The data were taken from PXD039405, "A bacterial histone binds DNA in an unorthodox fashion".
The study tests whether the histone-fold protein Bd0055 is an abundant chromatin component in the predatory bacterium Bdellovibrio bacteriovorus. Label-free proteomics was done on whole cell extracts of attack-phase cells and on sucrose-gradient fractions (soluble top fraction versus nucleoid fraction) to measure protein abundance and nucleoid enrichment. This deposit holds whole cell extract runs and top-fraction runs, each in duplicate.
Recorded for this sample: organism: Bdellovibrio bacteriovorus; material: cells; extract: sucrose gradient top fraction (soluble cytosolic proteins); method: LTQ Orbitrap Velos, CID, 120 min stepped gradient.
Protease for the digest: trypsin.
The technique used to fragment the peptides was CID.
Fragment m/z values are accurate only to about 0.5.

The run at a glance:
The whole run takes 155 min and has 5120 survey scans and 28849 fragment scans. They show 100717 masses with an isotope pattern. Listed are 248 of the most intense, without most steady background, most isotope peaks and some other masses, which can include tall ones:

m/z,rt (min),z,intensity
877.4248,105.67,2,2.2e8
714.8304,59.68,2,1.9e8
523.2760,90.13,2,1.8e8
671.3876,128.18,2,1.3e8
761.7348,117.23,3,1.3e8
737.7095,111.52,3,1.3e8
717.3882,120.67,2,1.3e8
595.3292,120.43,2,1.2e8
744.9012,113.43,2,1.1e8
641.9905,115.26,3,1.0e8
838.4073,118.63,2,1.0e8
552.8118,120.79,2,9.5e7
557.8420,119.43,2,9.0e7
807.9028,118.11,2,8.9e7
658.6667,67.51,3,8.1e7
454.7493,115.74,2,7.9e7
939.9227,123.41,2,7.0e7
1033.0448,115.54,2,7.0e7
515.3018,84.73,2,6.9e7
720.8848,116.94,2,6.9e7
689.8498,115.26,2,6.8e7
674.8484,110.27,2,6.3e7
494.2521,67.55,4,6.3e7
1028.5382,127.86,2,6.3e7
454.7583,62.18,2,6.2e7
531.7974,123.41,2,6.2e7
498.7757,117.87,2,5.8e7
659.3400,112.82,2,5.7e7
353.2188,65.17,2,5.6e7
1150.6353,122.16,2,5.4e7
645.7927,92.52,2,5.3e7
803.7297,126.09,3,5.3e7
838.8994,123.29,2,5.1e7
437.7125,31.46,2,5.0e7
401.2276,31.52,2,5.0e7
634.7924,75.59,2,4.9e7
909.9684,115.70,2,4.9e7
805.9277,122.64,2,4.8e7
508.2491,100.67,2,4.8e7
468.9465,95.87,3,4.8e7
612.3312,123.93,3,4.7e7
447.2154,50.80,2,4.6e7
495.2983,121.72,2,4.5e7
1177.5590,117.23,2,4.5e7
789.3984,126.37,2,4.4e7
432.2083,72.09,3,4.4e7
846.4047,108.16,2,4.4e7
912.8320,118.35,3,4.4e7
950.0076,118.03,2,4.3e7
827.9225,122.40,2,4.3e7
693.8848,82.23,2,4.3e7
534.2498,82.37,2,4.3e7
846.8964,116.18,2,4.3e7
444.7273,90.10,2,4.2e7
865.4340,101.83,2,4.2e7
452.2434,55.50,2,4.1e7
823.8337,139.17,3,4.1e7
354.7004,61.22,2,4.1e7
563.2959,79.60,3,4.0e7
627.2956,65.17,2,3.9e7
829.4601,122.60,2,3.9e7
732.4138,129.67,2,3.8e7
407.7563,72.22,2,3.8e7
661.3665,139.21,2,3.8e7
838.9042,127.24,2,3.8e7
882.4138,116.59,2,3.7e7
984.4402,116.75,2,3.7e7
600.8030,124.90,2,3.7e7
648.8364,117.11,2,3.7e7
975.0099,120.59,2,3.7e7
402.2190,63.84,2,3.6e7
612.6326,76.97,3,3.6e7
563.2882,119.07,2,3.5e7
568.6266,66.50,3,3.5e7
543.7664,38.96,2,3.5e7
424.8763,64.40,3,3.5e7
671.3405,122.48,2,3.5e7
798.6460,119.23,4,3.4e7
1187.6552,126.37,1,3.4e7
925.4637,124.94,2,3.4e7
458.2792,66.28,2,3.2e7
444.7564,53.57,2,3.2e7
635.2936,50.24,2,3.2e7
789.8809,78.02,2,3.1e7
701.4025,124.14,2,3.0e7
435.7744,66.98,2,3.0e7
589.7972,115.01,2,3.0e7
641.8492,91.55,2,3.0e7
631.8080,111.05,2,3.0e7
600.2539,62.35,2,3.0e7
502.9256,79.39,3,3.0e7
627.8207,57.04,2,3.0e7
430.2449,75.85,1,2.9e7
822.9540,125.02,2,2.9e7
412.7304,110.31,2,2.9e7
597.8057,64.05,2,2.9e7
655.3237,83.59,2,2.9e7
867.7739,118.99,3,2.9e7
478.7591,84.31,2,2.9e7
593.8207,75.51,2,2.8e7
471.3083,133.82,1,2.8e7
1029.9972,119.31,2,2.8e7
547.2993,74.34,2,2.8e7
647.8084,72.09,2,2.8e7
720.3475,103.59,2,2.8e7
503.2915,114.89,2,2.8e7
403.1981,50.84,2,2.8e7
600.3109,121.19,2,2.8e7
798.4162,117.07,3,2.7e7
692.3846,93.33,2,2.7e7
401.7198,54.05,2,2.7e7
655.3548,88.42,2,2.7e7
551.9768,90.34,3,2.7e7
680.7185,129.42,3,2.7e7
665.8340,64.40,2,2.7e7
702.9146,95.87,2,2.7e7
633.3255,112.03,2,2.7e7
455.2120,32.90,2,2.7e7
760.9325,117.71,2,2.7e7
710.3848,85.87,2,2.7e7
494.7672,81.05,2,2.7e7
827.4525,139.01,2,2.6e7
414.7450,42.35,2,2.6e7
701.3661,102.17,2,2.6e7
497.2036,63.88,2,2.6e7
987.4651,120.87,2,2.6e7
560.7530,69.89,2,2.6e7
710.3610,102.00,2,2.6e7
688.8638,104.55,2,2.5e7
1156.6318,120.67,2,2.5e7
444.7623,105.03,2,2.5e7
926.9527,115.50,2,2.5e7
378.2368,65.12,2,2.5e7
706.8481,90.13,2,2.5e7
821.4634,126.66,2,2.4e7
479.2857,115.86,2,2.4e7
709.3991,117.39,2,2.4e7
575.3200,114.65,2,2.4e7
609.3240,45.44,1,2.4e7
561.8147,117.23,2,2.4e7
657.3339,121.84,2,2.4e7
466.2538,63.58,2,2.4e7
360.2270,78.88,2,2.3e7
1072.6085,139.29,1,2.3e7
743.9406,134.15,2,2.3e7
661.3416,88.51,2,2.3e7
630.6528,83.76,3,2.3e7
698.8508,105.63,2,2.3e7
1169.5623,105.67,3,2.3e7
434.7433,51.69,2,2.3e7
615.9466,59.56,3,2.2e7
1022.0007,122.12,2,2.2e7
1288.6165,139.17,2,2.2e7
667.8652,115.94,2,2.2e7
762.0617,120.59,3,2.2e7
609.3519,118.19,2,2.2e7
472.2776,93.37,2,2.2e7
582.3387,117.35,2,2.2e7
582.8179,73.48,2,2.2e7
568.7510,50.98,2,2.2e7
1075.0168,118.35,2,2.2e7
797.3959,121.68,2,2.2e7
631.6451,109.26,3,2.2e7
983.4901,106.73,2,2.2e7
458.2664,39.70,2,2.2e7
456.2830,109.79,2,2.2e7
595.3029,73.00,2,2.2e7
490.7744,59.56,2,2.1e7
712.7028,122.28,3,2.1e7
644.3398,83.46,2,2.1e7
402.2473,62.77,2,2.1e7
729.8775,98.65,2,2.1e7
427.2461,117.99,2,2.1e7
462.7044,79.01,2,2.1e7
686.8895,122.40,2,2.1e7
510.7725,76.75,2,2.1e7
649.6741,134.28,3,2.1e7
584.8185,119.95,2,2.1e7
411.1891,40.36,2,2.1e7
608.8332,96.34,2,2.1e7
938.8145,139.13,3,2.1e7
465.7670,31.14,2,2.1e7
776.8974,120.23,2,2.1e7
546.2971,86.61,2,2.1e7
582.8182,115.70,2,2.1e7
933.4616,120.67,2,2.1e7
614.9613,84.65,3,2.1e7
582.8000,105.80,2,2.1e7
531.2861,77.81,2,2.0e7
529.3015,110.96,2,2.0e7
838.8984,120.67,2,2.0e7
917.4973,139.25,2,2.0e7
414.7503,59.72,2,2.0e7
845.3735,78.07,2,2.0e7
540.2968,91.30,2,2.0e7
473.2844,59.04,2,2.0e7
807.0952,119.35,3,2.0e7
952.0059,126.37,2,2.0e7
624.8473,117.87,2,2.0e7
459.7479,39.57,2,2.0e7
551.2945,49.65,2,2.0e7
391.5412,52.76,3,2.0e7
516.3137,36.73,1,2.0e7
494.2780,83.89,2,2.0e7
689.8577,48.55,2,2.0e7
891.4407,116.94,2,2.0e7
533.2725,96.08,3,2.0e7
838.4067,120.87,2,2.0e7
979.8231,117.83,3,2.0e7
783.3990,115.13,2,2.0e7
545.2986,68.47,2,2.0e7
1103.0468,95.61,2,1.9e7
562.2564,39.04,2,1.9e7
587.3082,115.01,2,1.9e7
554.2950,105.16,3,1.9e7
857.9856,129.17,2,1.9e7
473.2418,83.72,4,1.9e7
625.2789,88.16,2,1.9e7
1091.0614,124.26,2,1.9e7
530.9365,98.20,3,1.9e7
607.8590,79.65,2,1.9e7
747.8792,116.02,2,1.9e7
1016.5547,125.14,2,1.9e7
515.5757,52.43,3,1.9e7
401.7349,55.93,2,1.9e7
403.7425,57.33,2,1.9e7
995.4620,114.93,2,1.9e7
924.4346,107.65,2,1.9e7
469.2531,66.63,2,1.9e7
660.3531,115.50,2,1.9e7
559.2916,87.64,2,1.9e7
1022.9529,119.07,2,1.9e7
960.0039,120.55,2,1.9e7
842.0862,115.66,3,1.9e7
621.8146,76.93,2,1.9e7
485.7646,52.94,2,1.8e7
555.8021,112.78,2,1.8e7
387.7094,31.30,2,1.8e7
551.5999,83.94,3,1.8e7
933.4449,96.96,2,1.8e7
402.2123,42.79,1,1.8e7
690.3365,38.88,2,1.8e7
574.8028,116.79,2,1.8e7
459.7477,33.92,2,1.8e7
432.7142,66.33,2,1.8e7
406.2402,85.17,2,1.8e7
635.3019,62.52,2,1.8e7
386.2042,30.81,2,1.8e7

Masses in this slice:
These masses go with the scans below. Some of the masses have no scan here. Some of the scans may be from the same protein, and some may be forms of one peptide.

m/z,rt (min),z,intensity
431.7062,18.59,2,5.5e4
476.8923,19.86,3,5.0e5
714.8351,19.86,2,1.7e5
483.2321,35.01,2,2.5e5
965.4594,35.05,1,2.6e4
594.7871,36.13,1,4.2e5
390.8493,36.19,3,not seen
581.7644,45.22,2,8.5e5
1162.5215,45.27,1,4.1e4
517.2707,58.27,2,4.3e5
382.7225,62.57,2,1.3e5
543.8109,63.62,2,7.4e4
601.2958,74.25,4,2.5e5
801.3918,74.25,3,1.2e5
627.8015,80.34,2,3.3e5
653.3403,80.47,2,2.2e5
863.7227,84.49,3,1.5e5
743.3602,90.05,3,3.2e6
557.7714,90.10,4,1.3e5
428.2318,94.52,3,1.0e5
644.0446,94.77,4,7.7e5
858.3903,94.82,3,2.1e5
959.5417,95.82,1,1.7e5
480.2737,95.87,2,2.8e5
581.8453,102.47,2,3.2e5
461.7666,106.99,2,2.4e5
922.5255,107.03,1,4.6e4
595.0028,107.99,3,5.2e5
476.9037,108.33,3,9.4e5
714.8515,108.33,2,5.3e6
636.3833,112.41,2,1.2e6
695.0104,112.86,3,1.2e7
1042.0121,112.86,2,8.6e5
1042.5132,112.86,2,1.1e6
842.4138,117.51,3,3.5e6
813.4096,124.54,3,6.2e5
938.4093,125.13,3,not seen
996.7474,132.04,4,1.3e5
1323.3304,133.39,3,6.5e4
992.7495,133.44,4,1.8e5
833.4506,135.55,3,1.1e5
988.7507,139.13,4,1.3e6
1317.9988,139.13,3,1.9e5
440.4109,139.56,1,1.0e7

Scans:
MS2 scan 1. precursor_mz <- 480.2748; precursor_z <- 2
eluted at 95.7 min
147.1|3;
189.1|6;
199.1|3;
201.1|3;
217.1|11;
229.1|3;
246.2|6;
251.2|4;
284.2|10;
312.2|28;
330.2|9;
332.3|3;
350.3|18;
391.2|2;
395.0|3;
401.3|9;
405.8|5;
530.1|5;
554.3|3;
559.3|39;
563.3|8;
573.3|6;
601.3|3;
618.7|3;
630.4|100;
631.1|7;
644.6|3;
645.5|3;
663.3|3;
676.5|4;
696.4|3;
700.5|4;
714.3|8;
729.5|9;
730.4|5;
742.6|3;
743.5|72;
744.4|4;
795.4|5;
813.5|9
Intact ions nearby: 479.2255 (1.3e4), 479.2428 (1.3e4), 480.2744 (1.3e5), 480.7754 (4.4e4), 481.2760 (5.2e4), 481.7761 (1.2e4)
Annotated peaks: 147.1: y1 +K, 246.2: y2 +V, 559.3: y5 +EAL, 630.4: y6 +A, 743.5: y7 +L, 217.1: b2 +DT, 330.2: b3 +L, 401.3: b4 +A, 530.1: b5 +E, 601.3: b6 +A, 714.3: b7 +L, 813.5: b8 +V, 229.1: y2-NH3, 199.1: b2-H2O, 312.2: b3-H2O, 696.4: b7-H2O, 795.4: b8-H2O, 189.1: a2, 573.3: a6, 744.4: y7 isotope
First choice: DTLAEALVK, probability 99%
Protein: Adventurous gliding motility protein S (aglS, Q6MPL2)

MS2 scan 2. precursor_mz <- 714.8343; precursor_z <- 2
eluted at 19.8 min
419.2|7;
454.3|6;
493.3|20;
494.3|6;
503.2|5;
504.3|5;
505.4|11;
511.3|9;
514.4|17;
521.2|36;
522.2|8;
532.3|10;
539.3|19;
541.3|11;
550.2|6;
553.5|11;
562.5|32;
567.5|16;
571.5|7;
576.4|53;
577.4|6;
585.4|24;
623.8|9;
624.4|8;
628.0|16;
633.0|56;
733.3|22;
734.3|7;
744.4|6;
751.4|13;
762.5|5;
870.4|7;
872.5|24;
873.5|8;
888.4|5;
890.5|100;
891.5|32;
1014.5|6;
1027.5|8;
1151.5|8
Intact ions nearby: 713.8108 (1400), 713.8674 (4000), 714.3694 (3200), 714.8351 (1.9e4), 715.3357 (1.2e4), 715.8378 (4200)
Annotated peaks: 454.3: y4, 541.3: y5 +S, 890.5: y8 +PDH, 1027.5: y9 +H, 514.4: y9²⁺, 539.3: b5, 751.4: b7 +PD, 888.4: b8 +H, 585.4: b11²⁺ +SGH, 872.5: y8-H2O, 505.4: y9-H2O²⁺, 521.2: b5-H2O, 733.3: b7-H2O, 870.4: b8-H2O, 1014.5: b10-H2O, 1151.5: b11-H2O, 511.3: a5, 891.5: y8 isotope
First choice: ESGQHPDHSGHLK, probability 99%
Protein: Transcriptional regulator (Bd2225, Q6ML01)

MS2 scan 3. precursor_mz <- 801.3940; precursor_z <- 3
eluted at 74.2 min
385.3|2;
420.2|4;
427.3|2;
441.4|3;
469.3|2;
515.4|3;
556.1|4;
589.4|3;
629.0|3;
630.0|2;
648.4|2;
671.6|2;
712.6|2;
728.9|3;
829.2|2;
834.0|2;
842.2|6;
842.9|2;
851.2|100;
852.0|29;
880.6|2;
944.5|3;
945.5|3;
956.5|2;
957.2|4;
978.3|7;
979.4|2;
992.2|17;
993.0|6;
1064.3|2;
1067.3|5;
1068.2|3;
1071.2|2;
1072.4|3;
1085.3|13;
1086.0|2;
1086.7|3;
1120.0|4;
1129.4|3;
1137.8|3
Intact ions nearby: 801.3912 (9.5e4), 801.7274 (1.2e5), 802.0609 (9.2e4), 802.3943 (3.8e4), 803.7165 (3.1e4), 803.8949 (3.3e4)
Annotated peaks: 420.2: y3 +WSK, 1067.3: y19²⁺, 385.3: b3 +IRD, 712.6: b6 +VVE, 629.0: b11²⁺, 728.9: b13²⁺ +AE, 851.2: b15²⁺ +ED, 956.5: b17²⁺ +PN, 992.2: b18²⁺ +A, 1085.3: b19²⁺ +W
First choice: IRDVVETTRGEAEEDPNAWSK, probability 90%
Protein: Adventurous gliding motility protein S (aglS, Q6MPL2)

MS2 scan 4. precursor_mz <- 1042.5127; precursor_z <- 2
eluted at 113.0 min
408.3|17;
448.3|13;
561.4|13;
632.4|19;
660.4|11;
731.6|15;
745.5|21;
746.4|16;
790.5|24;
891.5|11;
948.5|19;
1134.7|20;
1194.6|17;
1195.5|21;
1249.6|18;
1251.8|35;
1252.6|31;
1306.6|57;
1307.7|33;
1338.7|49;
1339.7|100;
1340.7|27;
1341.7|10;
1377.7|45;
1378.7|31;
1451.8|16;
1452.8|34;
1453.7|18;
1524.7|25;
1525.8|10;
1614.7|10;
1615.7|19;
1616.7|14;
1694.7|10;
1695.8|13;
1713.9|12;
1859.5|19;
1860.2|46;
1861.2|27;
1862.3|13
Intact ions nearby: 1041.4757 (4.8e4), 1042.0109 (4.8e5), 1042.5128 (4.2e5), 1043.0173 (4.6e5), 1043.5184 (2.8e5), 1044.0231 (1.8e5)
Annotated peaks: 660.4: y6, 731.6: y7 +A, 1194.6: y11, 1251.8: y12 +G, 1338.7: y13 +S, 1451.8: y14 +I, 1614.7: y15 +Y, 632.4: b5, 745.5: b6 +I, 1524.7: b14, 1694.7: b16 +AV, 948.5: a9, 1252.6: y12 isotope, 1525.8: b14 isotope, 1695.8: b16 isotope
First choice: SHPFYISGSDNFATAVIEK isolated at M+1, probability 85%
Protein: Asparaginase (Bd2485, Q6MKB9)

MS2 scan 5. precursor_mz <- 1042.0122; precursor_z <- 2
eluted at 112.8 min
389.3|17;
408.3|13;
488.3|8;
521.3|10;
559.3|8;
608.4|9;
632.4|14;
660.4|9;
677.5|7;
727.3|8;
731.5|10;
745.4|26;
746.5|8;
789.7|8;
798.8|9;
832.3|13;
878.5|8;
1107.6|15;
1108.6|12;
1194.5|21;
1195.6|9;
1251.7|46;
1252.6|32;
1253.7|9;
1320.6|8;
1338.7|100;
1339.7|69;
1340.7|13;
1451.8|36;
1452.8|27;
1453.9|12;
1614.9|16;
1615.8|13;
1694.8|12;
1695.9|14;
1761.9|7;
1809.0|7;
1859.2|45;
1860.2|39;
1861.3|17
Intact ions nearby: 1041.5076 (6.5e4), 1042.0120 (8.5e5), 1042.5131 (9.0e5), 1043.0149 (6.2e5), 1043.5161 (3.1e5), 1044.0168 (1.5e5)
Annotated peaks: 389.3: y3 +IEK, 488.3: y4 +V, 559.3: y5 +A, 660.4: y6 +T, 731.5: y7 +A, 878.5: y8 +F, 1107.6: y10 +DN, 1194.5: y11 +S, 1251.7: y12 +G, 1338.7: y13 +S, 1451.8: y14 +I, 1614.9: y15 +Y, 1761.9: y16 +F, 632.4: b5, 745.4: b6 +I, 832.3: b7 +S, 1694.8: b16, 1320.6: y13-H2O, 727.3: b6-H2O, 746.5: b6 isotope, 1108.6: y10 isotope, 1195.6: y11 isotope, 1252.6: y12 isotope, 1339.7: y13 isotope, 1452.8: y14 isotope, 1615.8: y15 isotope, 1695.9: b16 isotope
First choice: SHPFYISGSDNFATAVIEK, probability 99%
Protein: Asparaginase (Bd2485, Q6MKB9)

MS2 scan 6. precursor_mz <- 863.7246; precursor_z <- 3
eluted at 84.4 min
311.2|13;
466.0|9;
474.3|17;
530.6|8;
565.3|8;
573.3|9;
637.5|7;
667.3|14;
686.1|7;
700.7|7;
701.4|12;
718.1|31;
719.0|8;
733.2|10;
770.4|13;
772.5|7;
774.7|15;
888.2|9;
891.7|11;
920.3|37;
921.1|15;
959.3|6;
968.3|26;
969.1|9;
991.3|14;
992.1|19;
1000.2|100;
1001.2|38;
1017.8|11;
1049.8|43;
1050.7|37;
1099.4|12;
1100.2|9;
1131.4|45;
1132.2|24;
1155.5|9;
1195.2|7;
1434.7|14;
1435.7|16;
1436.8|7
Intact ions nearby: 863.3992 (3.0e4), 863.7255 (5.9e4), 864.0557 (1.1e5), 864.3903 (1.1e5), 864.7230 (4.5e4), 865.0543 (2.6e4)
Annotated peaks: 701.4: y5, 772.5: y6 +A, 466.0: y8²⁺ +AS, 530.6: y9²⁺ +E, 1434.7: y12 +PYD, 718.1: y12²⁺, 774.7: y13²⁺ +L, 891.7: y15²⁺ +PH, 920.3: y16²⁺ +G, 1000.2: y17²⁺ +C(cam), 667.3: y17³⁺, 1049.8: y18²⁺ +V, 1131.4: y19²⁺ +Y, 1195.2: y20²⁺ +Q, 1155.5: b10, 311.2: b3-H2O, 474.3: b4-H2O, 573.3: b5-H2O, 733.2: b6-H2O
First choice: EAQYVC(cam)GPHLPYDEASAHEM(ox)IR, probability 99%
Protein: Asparaginase (Bd2485, Q6MKB9)

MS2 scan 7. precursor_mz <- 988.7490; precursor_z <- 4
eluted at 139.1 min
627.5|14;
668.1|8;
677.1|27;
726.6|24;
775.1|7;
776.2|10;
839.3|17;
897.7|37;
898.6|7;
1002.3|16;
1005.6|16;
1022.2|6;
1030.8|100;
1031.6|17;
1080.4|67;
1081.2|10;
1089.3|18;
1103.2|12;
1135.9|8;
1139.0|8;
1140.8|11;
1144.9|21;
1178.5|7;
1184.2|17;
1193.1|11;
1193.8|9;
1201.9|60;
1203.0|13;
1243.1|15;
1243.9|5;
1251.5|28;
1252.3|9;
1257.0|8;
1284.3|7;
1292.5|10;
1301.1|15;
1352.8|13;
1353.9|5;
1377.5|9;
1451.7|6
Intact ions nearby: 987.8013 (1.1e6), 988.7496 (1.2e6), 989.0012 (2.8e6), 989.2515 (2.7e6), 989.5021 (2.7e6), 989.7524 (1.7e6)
Annotated peaks: 1005.6: y8, 775.1: y12²⁺, 1002.3: y16²⁺, 1030.8: y17²⁺ +G, 1080.4: y18²⁺ +V, 1144.9: y19²⁺ +E, 1201.9: y20²⁺ +N, 1251.5: y21²⁺ +V, 1301.1: y22²⁺ +V, 627.5: b12²⁺, 1352.8: b13 +V, 677.1: b13²⁺, 1451.7: b14 +V, 726.6: b14²⁺, 776.2: b15²⁺ +V, 897.7: b17²⁺ +NE, 1139.0: b22²⁺, 1284.3: b24²⁺ +QY, 1377.5: b25²⁺ +W, 1184.2: b32³⁺, 1193.8: b23-H2O²⁺, 1089.3: b21²⁺ or y28³⁺, 1353.9: b13 isotope
First choice: GSVVESQHQVMAVVVNEVGNLVQYWGHPQYLTMPR, probability 90%
Protein: Asparaginase (Bd2485, Q6MKB9)

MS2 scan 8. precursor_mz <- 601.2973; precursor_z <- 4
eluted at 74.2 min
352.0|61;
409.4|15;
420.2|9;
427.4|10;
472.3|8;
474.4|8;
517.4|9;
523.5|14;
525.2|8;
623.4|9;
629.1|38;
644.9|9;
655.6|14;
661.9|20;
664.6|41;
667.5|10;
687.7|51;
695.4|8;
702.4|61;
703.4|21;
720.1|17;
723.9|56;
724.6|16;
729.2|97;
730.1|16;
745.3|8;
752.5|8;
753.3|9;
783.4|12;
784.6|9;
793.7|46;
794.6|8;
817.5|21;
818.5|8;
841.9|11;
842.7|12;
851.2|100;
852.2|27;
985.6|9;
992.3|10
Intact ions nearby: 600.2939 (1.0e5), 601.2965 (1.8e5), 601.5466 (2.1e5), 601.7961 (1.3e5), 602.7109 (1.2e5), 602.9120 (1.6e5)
The same neutral mass as scan 3, at another charge and at about the same time. The peaks in common include that scan's b11²⁺, b13²⁺, b15²⁺, b18²⁺ and y3.
Annotated peaks: 420.2: y3 +WSK, 702.4: y6 +PNA, 352.0: y6²⁺, 817.5: y7 +D, 409.4: y7²⁺, 745.3: y13²⁺, 629.1: b11²⁺, 664.6: b12²⁺ +A, 729.2: b13²⁺ +E, 793.7: b14²⁺ +E, 851.2: b15²⁺ +D, 992.3: b18²⁺ +PNA, 661.9: b18³⁺, 723.9: b19³⁺ +W, 695.4: b6-NH3, 841.9: b15-H2O²⁺, 703.4: y6 isotope, 818.5: y7 isotope
First choice: IRDVVETTRGEAEEDPNAWSK, probability 90%
Protein: Adventurous gliding motility protein S (aglS, Q6MPL2)

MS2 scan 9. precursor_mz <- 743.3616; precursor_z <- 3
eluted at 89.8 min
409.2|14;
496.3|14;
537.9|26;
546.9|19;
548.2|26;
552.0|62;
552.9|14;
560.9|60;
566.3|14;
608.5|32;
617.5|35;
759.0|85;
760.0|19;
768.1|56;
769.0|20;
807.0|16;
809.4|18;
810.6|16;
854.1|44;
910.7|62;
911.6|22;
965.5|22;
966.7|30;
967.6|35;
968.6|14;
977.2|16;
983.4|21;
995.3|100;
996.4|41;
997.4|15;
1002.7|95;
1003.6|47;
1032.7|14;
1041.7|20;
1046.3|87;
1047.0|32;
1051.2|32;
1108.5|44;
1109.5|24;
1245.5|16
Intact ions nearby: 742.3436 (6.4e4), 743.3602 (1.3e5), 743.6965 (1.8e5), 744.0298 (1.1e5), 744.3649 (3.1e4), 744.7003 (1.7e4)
Annotated peaks: 496.3: y4, 809.4: y7 +DPT, 995.3: y9 +GE, 1108.5: y10 +L, 1245.5: y11 +H, 854.1: y15²⁺, 910.7: y16²⁺ +I, 966.7: y17²⁺ +I, 1002.7: y18²⁺ +A, 1046.3: y19²⁺ +S, 409.2: b4, 983.4: b9, 560.9: b10²⁺ +H, 617.5: b11²⁺ +L, 768.1: b14²⁺ +GED, 1041.7: b19²⁺, 965.5: b9-H2O, 552.0: b10-H2O²⁺, 608.5: b11-H2O²⁺, 1032.7: b19-H2O²⁺, 977.2: b18²⁺ or y9-H2O, 996.4: y9 isotope, 1109.5: y10 isotope
First choice: HSAIISTC(cam)LHLGEDPTGYEK, probability 99%
Protein: Asparaginase (Bd2485, Q6MKB9)

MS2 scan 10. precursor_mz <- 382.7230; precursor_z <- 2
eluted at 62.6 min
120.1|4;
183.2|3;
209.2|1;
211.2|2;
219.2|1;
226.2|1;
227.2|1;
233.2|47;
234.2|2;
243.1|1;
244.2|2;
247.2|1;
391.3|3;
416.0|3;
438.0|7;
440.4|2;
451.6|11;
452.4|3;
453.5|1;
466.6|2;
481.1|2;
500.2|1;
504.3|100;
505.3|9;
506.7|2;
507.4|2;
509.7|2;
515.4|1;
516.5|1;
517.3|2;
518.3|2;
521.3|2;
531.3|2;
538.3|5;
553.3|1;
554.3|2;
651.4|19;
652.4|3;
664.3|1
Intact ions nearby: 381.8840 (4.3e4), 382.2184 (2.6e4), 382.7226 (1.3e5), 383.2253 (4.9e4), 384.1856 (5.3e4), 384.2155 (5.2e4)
Annotated peaks: no ion series assigned
First choice: no reliable match

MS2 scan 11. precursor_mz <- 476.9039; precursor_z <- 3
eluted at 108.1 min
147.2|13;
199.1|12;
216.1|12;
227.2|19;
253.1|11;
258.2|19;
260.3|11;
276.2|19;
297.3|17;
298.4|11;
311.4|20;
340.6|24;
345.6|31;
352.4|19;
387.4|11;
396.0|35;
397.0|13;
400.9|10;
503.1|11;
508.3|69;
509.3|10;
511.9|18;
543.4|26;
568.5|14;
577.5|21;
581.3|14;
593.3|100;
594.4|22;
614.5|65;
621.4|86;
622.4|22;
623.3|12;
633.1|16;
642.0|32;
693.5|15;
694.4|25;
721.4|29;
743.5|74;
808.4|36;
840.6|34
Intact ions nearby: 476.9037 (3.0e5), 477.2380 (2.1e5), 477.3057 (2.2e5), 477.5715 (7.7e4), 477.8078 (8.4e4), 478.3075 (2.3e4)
Annotated peaks: 147.2: y1 +K, 276.2: y2 +E, 593.3: y4 +WM, 297.3: y4²⁺, 721.4: y5 +Q, 808.4: y6 +S, 253.1: b2 +DH, 508.3: b5 +LAA, 621.4: b6 +L, 311.4: b6²⁺, 511.9: b9²⁺ +SQW, 577.5: b10²⁺ +M, 642.0: b11²⁺ +E, 258.2: y2-H2O, 568.5: b10-H2O²⁺, 633.1: b11-H2O²⁺, 509.3: b5 isotope, 594.4: y4 isotope, 622.4: b6 isotope
First choice: DHLAALSQWMEK, probability 99%
Protein: Asparaginase (Bd2485, Q6MKB9)

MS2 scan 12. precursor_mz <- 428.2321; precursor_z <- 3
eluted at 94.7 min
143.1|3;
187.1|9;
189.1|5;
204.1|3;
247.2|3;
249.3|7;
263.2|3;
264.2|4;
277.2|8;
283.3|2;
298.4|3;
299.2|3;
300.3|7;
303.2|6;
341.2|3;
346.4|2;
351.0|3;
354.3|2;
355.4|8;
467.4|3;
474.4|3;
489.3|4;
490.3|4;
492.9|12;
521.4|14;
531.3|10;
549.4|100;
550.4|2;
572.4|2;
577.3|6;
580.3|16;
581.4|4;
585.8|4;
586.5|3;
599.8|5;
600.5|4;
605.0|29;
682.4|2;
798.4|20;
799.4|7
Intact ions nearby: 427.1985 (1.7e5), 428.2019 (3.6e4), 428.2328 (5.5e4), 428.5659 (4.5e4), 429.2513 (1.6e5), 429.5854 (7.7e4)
Annotated peaks: no ion series assigned
First choice: none found

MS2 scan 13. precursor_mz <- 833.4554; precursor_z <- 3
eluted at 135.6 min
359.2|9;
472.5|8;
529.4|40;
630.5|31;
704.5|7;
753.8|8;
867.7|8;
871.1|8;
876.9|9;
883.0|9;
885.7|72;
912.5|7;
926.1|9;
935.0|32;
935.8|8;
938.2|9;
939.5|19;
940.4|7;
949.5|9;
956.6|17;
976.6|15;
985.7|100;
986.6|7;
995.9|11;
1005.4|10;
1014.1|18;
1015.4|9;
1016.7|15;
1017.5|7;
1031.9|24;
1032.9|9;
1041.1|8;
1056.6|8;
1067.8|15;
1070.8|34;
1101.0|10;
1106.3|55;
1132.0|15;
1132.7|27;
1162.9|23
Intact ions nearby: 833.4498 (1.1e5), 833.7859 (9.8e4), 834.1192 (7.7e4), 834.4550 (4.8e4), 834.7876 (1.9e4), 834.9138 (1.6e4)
Annotated peaks: 359.2: y3 +ALR, 472.5: y4 +L, 529.4: y5 +G, 630.5: y6 +T, 885.7: y9 +GVV, 956.6: y10 +A, 935.0: b17²⁺, 985.7: b18²⁺ +T, 1014.1: b19²⁺ +G, 1070.8: b20²⁺ +L, 1106.3: b21²⁺ +A, 1162.9: b22²⁺ +L, 867.7: y9-H2O, 926.1: b17-H2O²⁺, 976.6: b18-H2O²⁺, 876.9: b16-H2O²⁺ or b16-NH3²⁺
First choice: KFSPEYLDQISSFAGVVTGLALR, probability 90%
Protein: Fimbrial assembly protein (B9G79_14200, A0A1Z3NB14)

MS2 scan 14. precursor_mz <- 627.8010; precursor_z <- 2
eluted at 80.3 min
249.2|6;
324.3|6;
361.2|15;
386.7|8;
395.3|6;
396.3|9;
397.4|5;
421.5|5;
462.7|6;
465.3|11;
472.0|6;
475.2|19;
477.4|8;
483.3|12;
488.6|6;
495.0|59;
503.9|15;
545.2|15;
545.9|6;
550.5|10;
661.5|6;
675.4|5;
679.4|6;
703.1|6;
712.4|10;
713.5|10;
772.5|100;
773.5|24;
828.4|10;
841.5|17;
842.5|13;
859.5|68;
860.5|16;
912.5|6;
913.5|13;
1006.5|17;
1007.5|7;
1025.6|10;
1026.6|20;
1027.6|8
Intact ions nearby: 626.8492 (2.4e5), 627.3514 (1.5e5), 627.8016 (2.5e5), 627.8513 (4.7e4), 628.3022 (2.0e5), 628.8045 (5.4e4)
Annotated peaks: 361.2: y2 +WR, 475.2: y3 +N, 675.4: y5 +VT, 772.5: y6 +P, 386.7: y6²⁺, 859.5: y7 +S, 1006.5: y8 +M(ox), 503.9: y8²⁺, 249.2: b2 +FT, 396.3: b3 +M(ox), 483.3: b4 +S, 679.4: b6 +PV, 841.5: y7-H2O, 421.5: y7-H2O²⁺, 495.0: y8-H2O²⁺, 465.3: b4-H2O, 661.5: b6-H2O, 773.5: y6 isotope, 860.5: y7 isotope, 1007.5: y8 isotope
First choice: FTM(ox)SPVTNWR, probability 99%
Protein: Asparaginase (Bd2485, Q6MKB9)

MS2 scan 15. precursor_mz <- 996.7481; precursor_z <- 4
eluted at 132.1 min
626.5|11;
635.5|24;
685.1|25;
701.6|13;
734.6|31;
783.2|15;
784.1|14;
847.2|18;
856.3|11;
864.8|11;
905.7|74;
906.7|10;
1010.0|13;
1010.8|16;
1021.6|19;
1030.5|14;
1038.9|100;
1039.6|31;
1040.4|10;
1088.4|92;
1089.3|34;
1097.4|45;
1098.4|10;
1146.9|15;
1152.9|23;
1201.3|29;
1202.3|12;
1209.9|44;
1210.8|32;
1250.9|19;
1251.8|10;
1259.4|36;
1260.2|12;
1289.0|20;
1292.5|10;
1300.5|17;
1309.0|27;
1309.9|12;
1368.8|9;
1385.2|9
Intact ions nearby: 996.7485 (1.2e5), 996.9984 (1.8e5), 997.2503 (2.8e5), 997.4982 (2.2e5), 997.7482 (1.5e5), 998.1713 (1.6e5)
Annotated peaks: 1021.6: y8, 701.6: y11²⁺ +WGH, 847.2: y13²⁺ +QY, 1010.0: y16²⁺ +NLV, 1038.9: y17²⁺ +G, 1088.4: y18²⁺ +V, 1152.9: y19²⁺ +E, 1209.9: y20²⁺ +N, 1259.4: y21²⁺ +V, 1309.0: y22²⁺ +V, 635.5: b12²⁺, 1368.8: b13 +V, 685.1: b13²⁺, 734.6: b14²⁺ +V, 905.7: b17²⁺ +VNE, 1097.4: b21²⁺, 1146.9: b22²⁺ +V, 1292.5: b24²⁺ +QY
First choice: GSVVESQHQVM(ox)AVVVNEVGNLVQYWGHPQYLTM(ox)PR, probability 90%
Protein: Asparaginase (Bd2485, Q6MKB9)

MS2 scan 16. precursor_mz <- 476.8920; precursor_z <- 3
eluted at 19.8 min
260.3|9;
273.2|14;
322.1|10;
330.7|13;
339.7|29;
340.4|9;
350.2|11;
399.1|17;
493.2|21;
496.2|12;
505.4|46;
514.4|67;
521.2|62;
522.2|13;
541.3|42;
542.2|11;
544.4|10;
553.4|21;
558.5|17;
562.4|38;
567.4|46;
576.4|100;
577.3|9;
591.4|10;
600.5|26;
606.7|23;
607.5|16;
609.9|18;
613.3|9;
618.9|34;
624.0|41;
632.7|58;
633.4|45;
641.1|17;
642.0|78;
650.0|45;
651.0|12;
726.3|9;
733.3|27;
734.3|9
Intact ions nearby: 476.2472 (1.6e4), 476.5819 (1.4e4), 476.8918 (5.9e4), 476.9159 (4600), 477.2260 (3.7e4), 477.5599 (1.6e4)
Annotated peaks: 260.3: y2 +LK, 541.3: y5 +SGH, 339.7: y6²⁺ +H, 514.4: y9²⁺ +HPD, 606.7: y11²⁺ +GQ, 642.0: b12²⁺, 521.2: b5-H2O, 522.2: b5-H2O isotope, 542.2: y5 isotope
First choice: ESGQHPDHSGHLK, probability 99%
Protein: Transcriptional regulator (Bd2225, Q6ML01)

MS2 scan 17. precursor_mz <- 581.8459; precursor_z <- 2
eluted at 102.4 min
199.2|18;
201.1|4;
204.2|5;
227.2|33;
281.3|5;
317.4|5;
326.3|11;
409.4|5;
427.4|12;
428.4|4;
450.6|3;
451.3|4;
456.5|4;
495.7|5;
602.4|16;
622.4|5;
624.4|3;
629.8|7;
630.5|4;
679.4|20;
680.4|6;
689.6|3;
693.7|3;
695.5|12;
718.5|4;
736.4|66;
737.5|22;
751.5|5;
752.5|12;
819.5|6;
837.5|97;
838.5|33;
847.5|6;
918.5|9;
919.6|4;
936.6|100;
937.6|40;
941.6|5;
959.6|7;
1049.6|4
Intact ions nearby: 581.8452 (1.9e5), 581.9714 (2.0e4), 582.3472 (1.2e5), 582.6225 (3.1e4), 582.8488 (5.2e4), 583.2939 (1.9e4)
Annotated peaks: 204.2: y2 +GK, 317.4: y3 +L, 622.4: y6 +TGF, 679.4: y7 +G, 736.4: y8 +G, 837.5: y9 +T, 936.6: y10 +V, 1049.6: y11 +L, 227.2: b2 +IL, 326.3: b3 +V, 427.4: b4 +T, 959.6: b10, 718.5: y8-H2O, 819.5: y9-H2O, 918.5: y10-H2O, 409.4: b4-H2O, 624.4: b7-H2O, 941.6: b10-H2O, 199.2: a2, 456.5: a5, 428.4: b4 isotope, 680.4: y7 isotope, 737.5: y8 isotope, 838.5: y9 isotope, 937.6: y10 isotope
First choice: ILVTGGTGFLGK, probability 99%
Protein: Putative dehydrogenase (Bd3161, Q6MIJ5)

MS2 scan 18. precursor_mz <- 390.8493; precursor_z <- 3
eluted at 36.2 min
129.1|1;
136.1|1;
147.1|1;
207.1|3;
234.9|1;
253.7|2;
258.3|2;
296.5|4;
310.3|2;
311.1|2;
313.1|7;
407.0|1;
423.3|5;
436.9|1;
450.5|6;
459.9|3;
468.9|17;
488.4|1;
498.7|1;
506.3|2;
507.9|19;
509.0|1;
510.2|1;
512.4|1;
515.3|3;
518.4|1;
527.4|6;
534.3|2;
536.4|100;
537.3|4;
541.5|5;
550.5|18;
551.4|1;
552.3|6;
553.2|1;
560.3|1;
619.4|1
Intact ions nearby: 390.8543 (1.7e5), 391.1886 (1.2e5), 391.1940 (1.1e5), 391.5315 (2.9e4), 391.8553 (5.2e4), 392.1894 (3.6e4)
Annotated peaks: 550.5: y4, 506.3: b4, 450.5: b7²⁺ +DDY, 551.4: y4 isotope
First choice: FTWADDYPR, probability 30%
Protein: UvrABC system protein C (uvrC, A0A150WD94), if the peptide is right

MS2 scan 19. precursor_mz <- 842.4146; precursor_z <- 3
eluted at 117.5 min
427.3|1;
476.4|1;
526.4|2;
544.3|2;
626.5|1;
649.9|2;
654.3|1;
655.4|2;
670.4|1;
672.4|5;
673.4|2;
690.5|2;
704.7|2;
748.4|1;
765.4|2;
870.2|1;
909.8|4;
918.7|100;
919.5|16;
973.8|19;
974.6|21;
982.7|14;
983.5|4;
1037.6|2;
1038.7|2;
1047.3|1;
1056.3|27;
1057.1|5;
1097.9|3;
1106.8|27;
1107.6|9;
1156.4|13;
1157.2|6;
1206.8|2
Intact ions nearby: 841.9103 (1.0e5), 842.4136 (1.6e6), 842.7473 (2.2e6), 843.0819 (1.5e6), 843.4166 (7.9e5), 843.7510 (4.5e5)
Annotated peaks: no ion series assigned
First choice: no reliable match

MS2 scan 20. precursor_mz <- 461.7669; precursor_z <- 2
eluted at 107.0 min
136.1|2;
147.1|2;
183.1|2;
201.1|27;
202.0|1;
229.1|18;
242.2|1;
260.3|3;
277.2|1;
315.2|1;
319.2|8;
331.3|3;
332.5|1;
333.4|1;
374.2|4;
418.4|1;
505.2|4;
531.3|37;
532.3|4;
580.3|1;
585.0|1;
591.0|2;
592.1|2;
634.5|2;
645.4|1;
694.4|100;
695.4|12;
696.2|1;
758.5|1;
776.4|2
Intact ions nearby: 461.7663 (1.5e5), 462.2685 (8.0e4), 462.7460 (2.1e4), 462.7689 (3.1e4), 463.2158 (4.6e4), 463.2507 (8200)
Annotated peaks: 147.1: y1 +K, 260.3: y2 +L, 331.3: y3 +A, 531.3: y5 +LS, 694.4: y6 +Y, 229.1: b2 +DL, 505.2: b4 +YL, 776.4: b7 +SAL, 374.2: b3-H2O, 201.1: a2, 136.1: Imm-Y, 532.3: y5 isotope, 695.4: y6 isotope
First choice: DLYLSALK, probability 99%
Protein: Putative dehydrogenase (Bd3161, Q6MIJ5)

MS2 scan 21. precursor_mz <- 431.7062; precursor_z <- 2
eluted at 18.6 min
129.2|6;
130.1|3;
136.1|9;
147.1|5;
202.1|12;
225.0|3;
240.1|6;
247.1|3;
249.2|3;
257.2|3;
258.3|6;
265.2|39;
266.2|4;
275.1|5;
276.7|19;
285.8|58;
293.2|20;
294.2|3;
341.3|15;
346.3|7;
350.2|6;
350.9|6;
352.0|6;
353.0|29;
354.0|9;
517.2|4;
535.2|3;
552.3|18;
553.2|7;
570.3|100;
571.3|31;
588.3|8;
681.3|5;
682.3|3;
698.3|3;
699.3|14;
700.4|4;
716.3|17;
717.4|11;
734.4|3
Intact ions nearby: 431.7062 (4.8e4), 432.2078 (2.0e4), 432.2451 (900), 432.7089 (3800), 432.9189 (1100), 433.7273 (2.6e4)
Annotated peaks: 147.1: y1 +K, 346.3: y3 +AQ, 570.3: y5 +HS, 285.8: y5²⁺, 699.3: y6 +E, 293.2: b2 +YE, 517.2: b4 +HS, 588.3: b5 +A, 716.3: b6 +Q, 129.2: y1-H2O, 257.2: y2-H2O, 552.3: y5-H2O, 276.7: y5-H2O²⁺, 681.3: y6-H2O, 341.3: y6-H2O²⁺, 698.3: b6-H2O, 265.2: a2, 571.3: y5 isotope, 700.4: y6 isotope
First choice: YEHSAQK, probability 99%
Protein: Asparaginase (Bd2485, Q6MKB9)

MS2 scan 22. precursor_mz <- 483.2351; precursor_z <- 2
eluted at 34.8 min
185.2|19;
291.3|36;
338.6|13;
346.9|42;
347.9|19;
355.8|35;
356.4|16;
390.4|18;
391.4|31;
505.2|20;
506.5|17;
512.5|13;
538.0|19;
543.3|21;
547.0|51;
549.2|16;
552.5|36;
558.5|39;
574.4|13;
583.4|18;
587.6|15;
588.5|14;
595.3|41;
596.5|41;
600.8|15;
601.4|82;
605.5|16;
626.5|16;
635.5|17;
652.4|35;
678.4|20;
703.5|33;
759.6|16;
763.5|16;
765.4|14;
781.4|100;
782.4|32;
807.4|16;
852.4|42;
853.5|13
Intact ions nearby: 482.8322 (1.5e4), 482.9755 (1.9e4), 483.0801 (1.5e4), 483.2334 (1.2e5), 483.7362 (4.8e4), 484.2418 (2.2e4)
Annotated peaks: 291.3: y3 +SGK, 390.4: y4 +V, 505.2: y5 +D, 652.4: y6 +M(ox), 781.4: y7 +E, 391.4: y7²⁺, 852.4: y8 +A, 185.2: b2 +LA, 763.5: y7-H2O, 782.4: y7 isotope, 853.5: y8 isotope
First choice: LAEM(ox)DVSGK, probability 99%
Protein: Fimbrial assembly protein (B9G79_14200, A0A1Z3NB14)

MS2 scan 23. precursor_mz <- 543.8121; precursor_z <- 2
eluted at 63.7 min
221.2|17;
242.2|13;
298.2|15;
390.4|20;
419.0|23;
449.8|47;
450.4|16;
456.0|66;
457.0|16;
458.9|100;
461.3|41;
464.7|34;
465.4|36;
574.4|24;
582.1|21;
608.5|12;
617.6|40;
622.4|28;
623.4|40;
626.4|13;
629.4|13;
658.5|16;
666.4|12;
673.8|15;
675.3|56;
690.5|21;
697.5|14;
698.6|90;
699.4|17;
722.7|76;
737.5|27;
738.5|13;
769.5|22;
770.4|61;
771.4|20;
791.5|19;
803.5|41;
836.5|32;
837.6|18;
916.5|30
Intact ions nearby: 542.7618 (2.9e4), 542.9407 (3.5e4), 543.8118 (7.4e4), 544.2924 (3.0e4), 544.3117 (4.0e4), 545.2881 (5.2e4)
Annotated peaks: 390.4: y3 +NEK, 461.3: y4 +A, 574.4: y5 +L, 675.3: y6 +T, 803.5: y7 +Q, 916.5: y8 +I, 458.9: y8²⁺, 626.4: b6, 697.5: b7 +A, 608.5: b6-H2O
First choice: AVIQTLANEK, probability 99%
Protein: DNA mismatch repair protein MutS (B9G79_04695, A0A1Z3N612)

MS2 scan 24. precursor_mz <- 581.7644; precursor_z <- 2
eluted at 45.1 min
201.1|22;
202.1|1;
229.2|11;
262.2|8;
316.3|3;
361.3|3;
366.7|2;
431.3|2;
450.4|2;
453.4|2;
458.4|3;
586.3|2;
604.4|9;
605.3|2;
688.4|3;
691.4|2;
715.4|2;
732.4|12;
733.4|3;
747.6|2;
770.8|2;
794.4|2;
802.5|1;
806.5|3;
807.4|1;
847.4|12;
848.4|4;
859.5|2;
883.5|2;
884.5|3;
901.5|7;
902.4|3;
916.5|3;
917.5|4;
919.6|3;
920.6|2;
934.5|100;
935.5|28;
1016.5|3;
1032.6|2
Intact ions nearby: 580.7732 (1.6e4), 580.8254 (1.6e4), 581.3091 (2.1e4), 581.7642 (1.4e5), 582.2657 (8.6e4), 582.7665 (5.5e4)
Annotated peaks: 262.2: y2 +DK, 361.3: y3 +V, 604.4: y5 +EN, 732.4: y6 +Q, 847.4: y7 +D, 934.5: y8 +S, 229.2: b2 +DI, 316.3: b3 +S, 431.3: b4 +D, 688.4: b6 +QE, 802.5: b7 +N, 901.5: b8 +V, 1016.5: b9 +D, 458.4: y4-NH3, 586.3: y5-H2O, 715.4: y6-NH3, 916.5: y8-H2O, 917.5: y8-NH3, 884.5: b8-NH3, 201.1: a2, 605.3: y5 isotope, 733.4: y6 isotope, 848.4: y7 isotope, 902.4: b8 isotope, 935.5: y8 isotope
First choice: DISDQENVDK, probability 99%
Protein: Uncharacterized protein (Bd3582, Q6MHG3)

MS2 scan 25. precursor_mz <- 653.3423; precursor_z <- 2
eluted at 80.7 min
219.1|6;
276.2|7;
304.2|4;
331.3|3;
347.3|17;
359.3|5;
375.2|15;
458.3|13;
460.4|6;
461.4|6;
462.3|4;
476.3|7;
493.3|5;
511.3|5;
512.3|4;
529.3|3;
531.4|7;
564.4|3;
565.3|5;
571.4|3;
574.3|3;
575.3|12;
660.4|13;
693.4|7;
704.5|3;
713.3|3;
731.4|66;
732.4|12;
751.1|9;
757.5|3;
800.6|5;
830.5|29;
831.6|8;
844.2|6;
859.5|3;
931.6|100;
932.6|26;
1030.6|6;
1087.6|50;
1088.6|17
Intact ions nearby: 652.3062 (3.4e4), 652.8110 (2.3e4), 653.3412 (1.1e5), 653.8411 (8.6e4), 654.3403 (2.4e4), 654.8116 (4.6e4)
Annotated peaks: 331.3: y3 +ALK, 460.4: y4 +E, 531.4: y5 +A, 660.4: y6 +E, 731.4: y7 +A, 830.5: y8 +V, 931.6: y9 +T, 1030.6: y10 +V, 1087.6: y11 +G, 219.1: b2 +AM(ox), 276.2: b3 +G, 375.2: b4 +V, 476.3: b5 +T, 575.3: b6 +V, 458.3: b5-H2O, 757.5: b8-H2O, 347.3: a4, 732.4: y7 isotope, 831.6: y8 isotope, 932.6: y9 isotope, 1088.6: y11 isotope
First choice: AM(ox)GVTVAEAEALK, probability 99%
Protein: Fimbrial assembly protein (B9G79_14200, A0A1Z3NB14)

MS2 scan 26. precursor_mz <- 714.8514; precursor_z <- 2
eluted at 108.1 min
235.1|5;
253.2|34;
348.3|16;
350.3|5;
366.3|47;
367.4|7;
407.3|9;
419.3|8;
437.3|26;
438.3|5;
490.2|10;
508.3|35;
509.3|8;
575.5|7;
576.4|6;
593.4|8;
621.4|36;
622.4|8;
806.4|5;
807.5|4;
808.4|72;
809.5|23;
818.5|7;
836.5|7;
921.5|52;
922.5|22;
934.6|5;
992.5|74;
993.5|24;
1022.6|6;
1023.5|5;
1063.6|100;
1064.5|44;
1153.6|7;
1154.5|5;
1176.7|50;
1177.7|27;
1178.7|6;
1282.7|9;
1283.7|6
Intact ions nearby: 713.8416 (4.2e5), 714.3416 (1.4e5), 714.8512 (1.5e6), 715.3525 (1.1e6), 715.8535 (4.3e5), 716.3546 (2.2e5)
Same neutral mass as scan 11, at another charge and at about the same time. Shared peaks include scan 11's b2, b5, b6, y4 and y6.
Annotated peaks: 407.3: y3 +MEK, 593.4: y4 +W, 808.4: y6 +SQ, 921.5: y7 +L, 992.5: y8 +A, 1063.6: y9 +A, 1176.7: y10 +L, 253.2: b2 +DH, 366.3: b3 +L, 437.3: b4 +A, 508.3: b5 +A, 621.4: b6 +L, 836.5: b8 +SQ, 1022.6: b9 +W, 1153.6: b10 +M, 1282.7: b11 +E, 575.5: y4-H2O, 235.1: b2-H2O, 348.3: b3-H2O, 419.3: b4-H2O, 490.2: b5-H2O, 818.5: b8-H2O, 367.4: b3 isotope, 438.3: b4 isotope, 509.3: b5 isotope, 622.4: b6 isotope, 809.5: y6 isotope, 922.5: y7 isotope, 993.5: y8 isotope, 1023.5: b9 isotope, 1064.5: y9 isotope, 1154.5: b10 isotope, 1177.7: y10 isotope, 1283.7: b11 isotope
First choice: DHLAALSQWMEK, probability 99%
Protein: Asparaginase (Bd2485, Q6MKB9)

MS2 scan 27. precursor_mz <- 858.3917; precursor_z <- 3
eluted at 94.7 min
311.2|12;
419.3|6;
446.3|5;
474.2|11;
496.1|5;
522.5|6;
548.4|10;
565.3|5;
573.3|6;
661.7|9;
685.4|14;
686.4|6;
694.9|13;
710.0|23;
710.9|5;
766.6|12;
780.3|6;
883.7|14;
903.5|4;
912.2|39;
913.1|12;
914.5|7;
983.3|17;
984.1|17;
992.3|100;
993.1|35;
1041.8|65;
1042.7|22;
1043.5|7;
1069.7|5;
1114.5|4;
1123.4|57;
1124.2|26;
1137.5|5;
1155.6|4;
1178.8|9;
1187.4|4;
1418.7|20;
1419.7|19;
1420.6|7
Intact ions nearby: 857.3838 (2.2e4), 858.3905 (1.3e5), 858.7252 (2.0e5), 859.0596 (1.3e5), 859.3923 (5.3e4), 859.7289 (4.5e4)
Against scan 6, the neutral mass is about 16.00 Da lighter. Recurring here: scan 6's b10. Shifted by that mass, divided by the ion's charge: that scan's y5 to 685.4, y9²⁺ to 522.5, y12 to 1418.7, y12²⁺ to 710.0, y13²⁺ to 766.6.
Annotated peaks: 419.3: y3 +MIR, 548.4: y4 +E, 685.4: y5 +H, 914.5: y8 +ASA, 522.5: y9²⁺ +E, 1418.7: y12 +PYD, 710.0: y12²⁺, 766.6: y13²⁺ +L, 883.7: y15²⁺ +PH, 912.2: y16²⁺ +G, 992.3: y17²⁺ +C(cam), 1041.8: y18²⁺ +V, 694.9: y18³⁺, 1123.4: y19²⁺ +Y, 1187.4: y20²⁺ +Q, 1155.6: b10, 311.2: b3-H2O, 474.2: b4-H2O, 573.3: b5-H2O, 1137.5: b10-H2O, 661.7: y11²⁺ or y17³⁺, 686.4: y5 isotope, 1419.7: y12 isotope
First choice: EAQYVC(cam)GPHLPYDEASAHEMIR, probability 99%
Protein: Asparaginase (Bd2485, Q6MKB9)

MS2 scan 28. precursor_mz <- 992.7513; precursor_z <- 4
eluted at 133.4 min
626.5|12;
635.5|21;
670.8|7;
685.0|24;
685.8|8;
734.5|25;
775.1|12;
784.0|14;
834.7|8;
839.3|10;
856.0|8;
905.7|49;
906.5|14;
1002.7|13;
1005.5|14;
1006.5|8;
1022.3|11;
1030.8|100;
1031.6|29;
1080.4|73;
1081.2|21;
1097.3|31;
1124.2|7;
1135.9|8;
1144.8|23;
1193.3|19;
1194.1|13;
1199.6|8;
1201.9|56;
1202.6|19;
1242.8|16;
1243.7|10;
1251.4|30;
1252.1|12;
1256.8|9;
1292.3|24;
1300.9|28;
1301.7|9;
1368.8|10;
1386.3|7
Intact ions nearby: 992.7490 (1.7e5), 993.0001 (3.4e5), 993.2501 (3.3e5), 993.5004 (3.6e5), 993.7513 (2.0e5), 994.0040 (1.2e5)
Against scan 15, this peptide measures about 15.99 Da lighter. The peaks in common include that scan's b12²⁺, b13, b13²⁺, b14²⁺, b17²⁺, b21²⁺ and b24²⁺. Moved by the same mass, divided by the ion's charge: that scan's y8 to 1005.5, y17²⁺ to 1030.8, y18²⁺ to 1080.4, y19²⁺ to 1144.8, y20²⁺ to 1201.9.
Annotated peaks: 1005.5: y8, 1199.6: y10 +GH, 1030.8: y17²⁺, 1080.4: y18²⁺ +V, 1144.8: y19²⁺ +E, 1201.9: y20²⁺ +N, 1251.4: y21²⁺ +V, 834.7: y21³⁺, 1300.9: y22²⁺ +V, 635.5: b12²⁺, 1368.8: b13 +V, 685.0: b13²⁺, 734.5: b14²⁺ +V, 784.0: b15²⁺ +V, 905.7: b17²⁺ +NE, 1097.3: b21²⁺, 1292.3: b24²⁺ +VQY, 775.1: y12²⁺ or b15-H2O²⁺, 1006.5: y8 isotope
First choice: GSVVESQHQVM(ox)AVVVNEVGNLVQYWGHPQYLTMPR, probability 90%
Protein: Asparaginase (Bd2485, Q6MKB9)

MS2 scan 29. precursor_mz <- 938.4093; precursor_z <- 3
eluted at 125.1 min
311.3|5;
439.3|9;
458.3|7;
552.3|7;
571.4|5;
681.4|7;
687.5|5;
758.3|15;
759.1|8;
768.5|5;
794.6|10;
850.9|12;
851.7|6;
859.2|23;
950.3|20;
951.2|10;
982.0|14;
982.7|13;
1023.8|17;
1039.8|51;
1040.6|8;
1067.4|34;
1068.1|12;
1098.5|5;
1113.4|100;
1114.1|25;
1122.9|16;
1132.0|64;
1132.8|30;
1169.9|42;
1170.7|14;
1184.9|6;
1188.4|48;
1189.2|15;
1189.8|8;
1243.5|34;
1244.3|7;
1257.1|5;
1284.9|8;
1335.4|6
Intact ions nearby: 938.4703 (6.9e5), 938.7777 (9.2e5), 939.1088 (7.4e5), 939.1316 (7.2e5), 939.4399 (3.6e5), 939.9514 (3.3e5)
Annotated peaks: no ion series assigned
First choice: no reliable match

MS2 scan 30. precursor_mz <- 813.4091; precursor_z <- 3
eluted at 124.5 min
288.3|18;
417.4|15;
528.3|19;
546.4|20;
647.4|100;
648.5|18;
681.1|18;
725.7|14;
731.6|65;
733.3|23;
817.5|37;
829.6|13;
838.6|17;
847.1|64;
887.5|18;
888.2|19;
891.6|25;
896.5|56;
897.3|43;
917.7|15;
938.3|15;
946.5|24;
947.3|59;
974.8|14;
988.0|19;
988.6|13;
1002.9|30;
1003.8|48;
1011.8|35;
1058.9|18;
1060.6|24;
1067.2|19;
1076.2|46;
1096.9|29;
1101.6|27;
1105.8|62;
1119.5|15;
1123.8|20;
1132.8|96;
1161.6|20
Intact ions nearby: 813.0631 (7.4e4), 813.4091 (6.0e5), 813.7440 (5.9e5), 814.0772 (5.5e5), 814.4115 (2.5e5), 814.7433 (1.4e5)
Annotated peaks: 288.3: y2 +IR, 417.4: y3 +E, 546.4: y4 +E, 647.4: y5 +T, 817.5: y7 +AV, 946.5: y8 +E, 1060.6: y9 +N, 1161.6: y10 +T, 1105.8: y20²⁺, 1119.5: b10, 847.1: b16²⁺, 896.5: b17²⁺ +V, 947.3: b18²⁺ +T, 1011.8: b19²⁺ +E, 1076.2: b20²⁺ +E, 1132.8: b21²⁺ +I, 528.3: y4-H2O, 1101.6: b10-H2O, 681.1: b13-H2O²⁺, 887.5: b17-H2O²⁺, 938.3: b18-H2O²⁺, 1067.2: b20-H2O²⁺, 1123.8: b21-H2O²⁺, 648.5: y5 isotope
First choice: EVPDEVHSIISATNEAVTEEIR, probability 99%
Protein: Fimbrial assembly protein (B9G79_14200, A0A1Z3NB14)

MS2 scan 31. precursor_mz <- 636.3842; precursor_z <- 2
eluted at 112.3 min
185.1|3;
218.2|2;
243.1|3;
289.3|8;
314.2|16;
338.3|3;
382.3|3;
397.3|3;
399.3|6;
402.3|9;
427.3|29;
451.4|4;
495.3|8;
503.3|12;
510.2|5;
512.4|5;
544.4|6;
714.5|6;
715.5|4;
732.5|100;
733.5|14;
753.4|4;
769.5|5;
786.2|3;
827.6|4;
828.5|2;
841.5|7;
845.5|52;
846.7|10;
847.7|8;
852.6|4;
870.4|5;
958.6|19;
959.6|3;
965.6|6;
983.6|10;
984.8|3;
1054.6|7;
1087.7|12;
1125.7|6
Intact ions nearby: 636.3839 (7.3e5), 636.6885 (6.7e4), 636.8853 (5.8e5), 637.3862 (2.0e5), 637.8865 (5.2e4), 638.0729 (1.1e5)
Annotated peaks: 218.2: y2 +AK, 289.3: y3 +A, 402.3: y4 +L, 503.3: y5 +T, 732.5: y7 +TQ, 845.5: y8 +I, 958.6: y9 +L, 1087.7: y10 +E, 544.4: y10²⁺, 185.1: b2 +LA, 314.2: b3 +E, 427.3: b4 +L, 769.5: b7 +ITQ, 870.4: b8 +T, 983.6: b9 +L, 1054.6: b10 +A, 1125.7: b11 +A, 714.5: y7-H2O, 827.6: y8-H2O, 852.6: b8-H2O, 965.6: b9-H2O, 399.3: a4, 512.4: a5, 733.5: y7 isotope, 846.7: y8 isotope, 959.6: y9 isotope, 984.8: b9 isotope
First choice: LAELITQTLAAK, probability 99%
Protein: Uncharacterized protein (Bd3582, Q6MHG3)

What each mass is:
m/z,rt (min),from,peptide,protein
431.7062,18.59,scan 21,YEHSAQK,Asparaginase (Q6MKB9)
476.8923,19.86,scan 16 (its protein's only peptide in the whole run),ESGQHPDHSGHLK,Transcriptional regulator (Q6ML01) (rests on one peptide)
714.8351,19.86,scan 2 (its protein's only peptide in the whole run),ESGQHPDHSGHLK,Transcriptional regulator (Q6ML01) (rests on one peptide)
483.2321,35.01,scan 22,LAEM(ox)DVSGK,Fimbrial assembly protein (A0A1Z3NB14)
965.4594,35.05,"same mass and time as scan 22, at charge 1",LAEM(ox)DVSGK,Fimbrial assembly protein (A0A1Z3NB14)
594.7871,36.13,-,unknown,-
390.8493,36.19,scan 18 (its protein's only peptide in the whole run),FTWADDYPR (only a guess),"uvrC, if the peptide is right (rests on one peptide)"
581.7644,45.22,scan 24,DISDQENVDK,Uncharacterized protein (Q6MHG3)
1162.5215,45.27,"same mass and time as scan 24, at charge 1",DISDQENVDK,Uncharacterized protein (Q6MHG3)
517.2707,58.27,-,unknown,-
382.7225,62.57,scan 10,unknown,-
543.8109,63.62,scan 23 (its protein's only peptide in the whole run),AVIQTLANEK,DNA mismatch repair protein MutS (A0A1Z3N612) (rests on one peptide)
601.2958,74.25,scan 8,IRDVVETTRGEAEEDPNAWSK,aglS
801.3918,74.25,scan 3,IRDVVETTRGEAEEDPNAWSK,aglS
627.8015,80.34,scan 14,FTM(ox)SPVTNWR,Asparaginase (Q6MKB9)
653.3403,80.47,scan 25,AM(ox)GVTVAEAEALK,Fimbrial assembly protein (A0A1Z3NB14)
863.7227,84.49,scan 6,EAQYVC(cam)GPHLPYDEASAHEM(ox)IR,Asparaginase (Q6MKB9)
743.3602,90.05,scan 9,HSAIISTC(cam)LHLGEDPTGYEK,Asparaginase (Q6MKB9)
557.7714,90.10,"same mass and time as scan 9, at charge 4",HSAIISTC(cam)LHLGEDPTGYEK,Asparaginase (Q6MKB9)
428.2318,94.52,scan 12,unknown,-
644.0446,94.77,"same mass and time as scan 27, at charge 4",EAQYVC(cam)GPHLPYDEASAHEMIR,Asparaginase (Q6MKB9)
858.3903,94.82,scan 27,EAQYVC(cam)GPHLPYDEASAHEMIR,Asparaginase (Q6MKB9)
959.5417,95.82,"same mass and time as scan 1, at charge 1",DTLAEALVK,aglS
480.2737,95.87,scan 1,DTLAEALVK,aglS
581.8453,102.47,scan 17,ILVTGGTGFLGK,Putative dehydrogenase (Q6MIJ5)
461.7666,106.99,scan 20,DLYLSALK,Putative dehydrogenase (Q6MIJ5)
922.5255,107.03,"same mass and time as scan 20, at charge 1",DLYLSALK,Putative dehydrogenase (Q6MIJ5)
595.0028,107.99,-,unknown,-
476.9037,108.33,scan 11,DHLAALSQWMEK,Asparaginase (Q6MKB9)
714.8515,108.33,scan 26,DHLAALSQWMEK,Asparaginase (Q6MKB9)
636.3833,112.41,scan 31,LAELITQTLAAK,Uncharacterized protein (Q6MHG3)
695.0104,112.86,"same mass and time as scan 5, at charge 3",SHPFYISGSDNFATAVIEK,Asparaginase (Q6MKB9)
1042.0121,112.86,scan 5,SHPFYISGSDNFATAVIEK,Asparaginase (Q6MKB9)
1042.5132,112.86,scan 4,SHPFYISGSDNFATAVIEK isolated at M+1,Asparaginase (Q6MKB9)
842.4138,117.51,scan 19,unknown,-
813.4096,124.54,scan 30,EVPDEVHSIISATNEAVTEEIR,Fimbrial assembly protein (A0A1Z3NB14)
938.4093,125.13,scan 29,unknown,-
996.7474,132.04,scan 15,GSVVESQHQVM(ox)AVVVNEVGNLVQYWGHPQYLTM(ox)PR,Asparaginase (Q6MKB9)
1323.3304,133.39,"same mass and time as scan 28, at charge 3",GSVVESQHQVM(ox)AVVVNEVGNLVQYWGHPQYLTMPR,Asparaginase (Q6MKB9)
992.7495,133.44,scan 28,GSVVESQHQVM(ox)AVVVNEVGNLVQYWGHPQYLTMPR,Asparaginase (Q6MKB9)
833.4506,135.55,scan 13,KFSPEYLDQISSFAGVVTGLALR,Fimbrial assembly protein (A0A1Z3NB14)
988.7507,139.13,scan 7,GSVVESQHQVMAVVVNEVGNLVQYWGHPQYLTMPR,Asparaginase (Q6MKB9)
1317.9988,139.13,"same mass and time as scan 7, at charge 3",GSVVESQHQVMAVVVNEVGNLVQYWGHPQYLTMPR,Asparaginase (Q6MKB9)
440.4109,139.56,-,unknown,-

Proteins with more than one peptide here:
- Scans 1, 3 and 8: 2 peptides of Adventurous gliding motility protein S (aglS, Q6MPL2). These scans cover residues 112-120 and 133-153 of its 196 residues.
- Scans 4, 5, 6, 7, 9, 11, 14, 15, 21, 26, 27 and 28: 7 peptides of Asparaginase (Bd2485, Q6MKB9). These scans cover residues 42-76, 115-126, 131-152, 168-194, 259-277 and 340-349 of its 362 residues.
- Scans 13, 22, 25 and 30: 4 peptides of Fimbrial assembly protein (B9G79_14200, A0A1Z3NB14). These scans cover residues 20-28, 225-237, 245-266 and 323-345 of its 351 residues.
- Scans 17 and 20: 2 peptides of Putative dehydrogenase (Bd3161, Q6MIJ5). These scans cover residues 6-17 and 253-260 of its 339 residues.
- Scans 24 and 31: 2 peptides of Uncharacterized protein (Bd3582, Q6MHG3). These scans cover residues 39-50 and 103-112 of its 166 residues.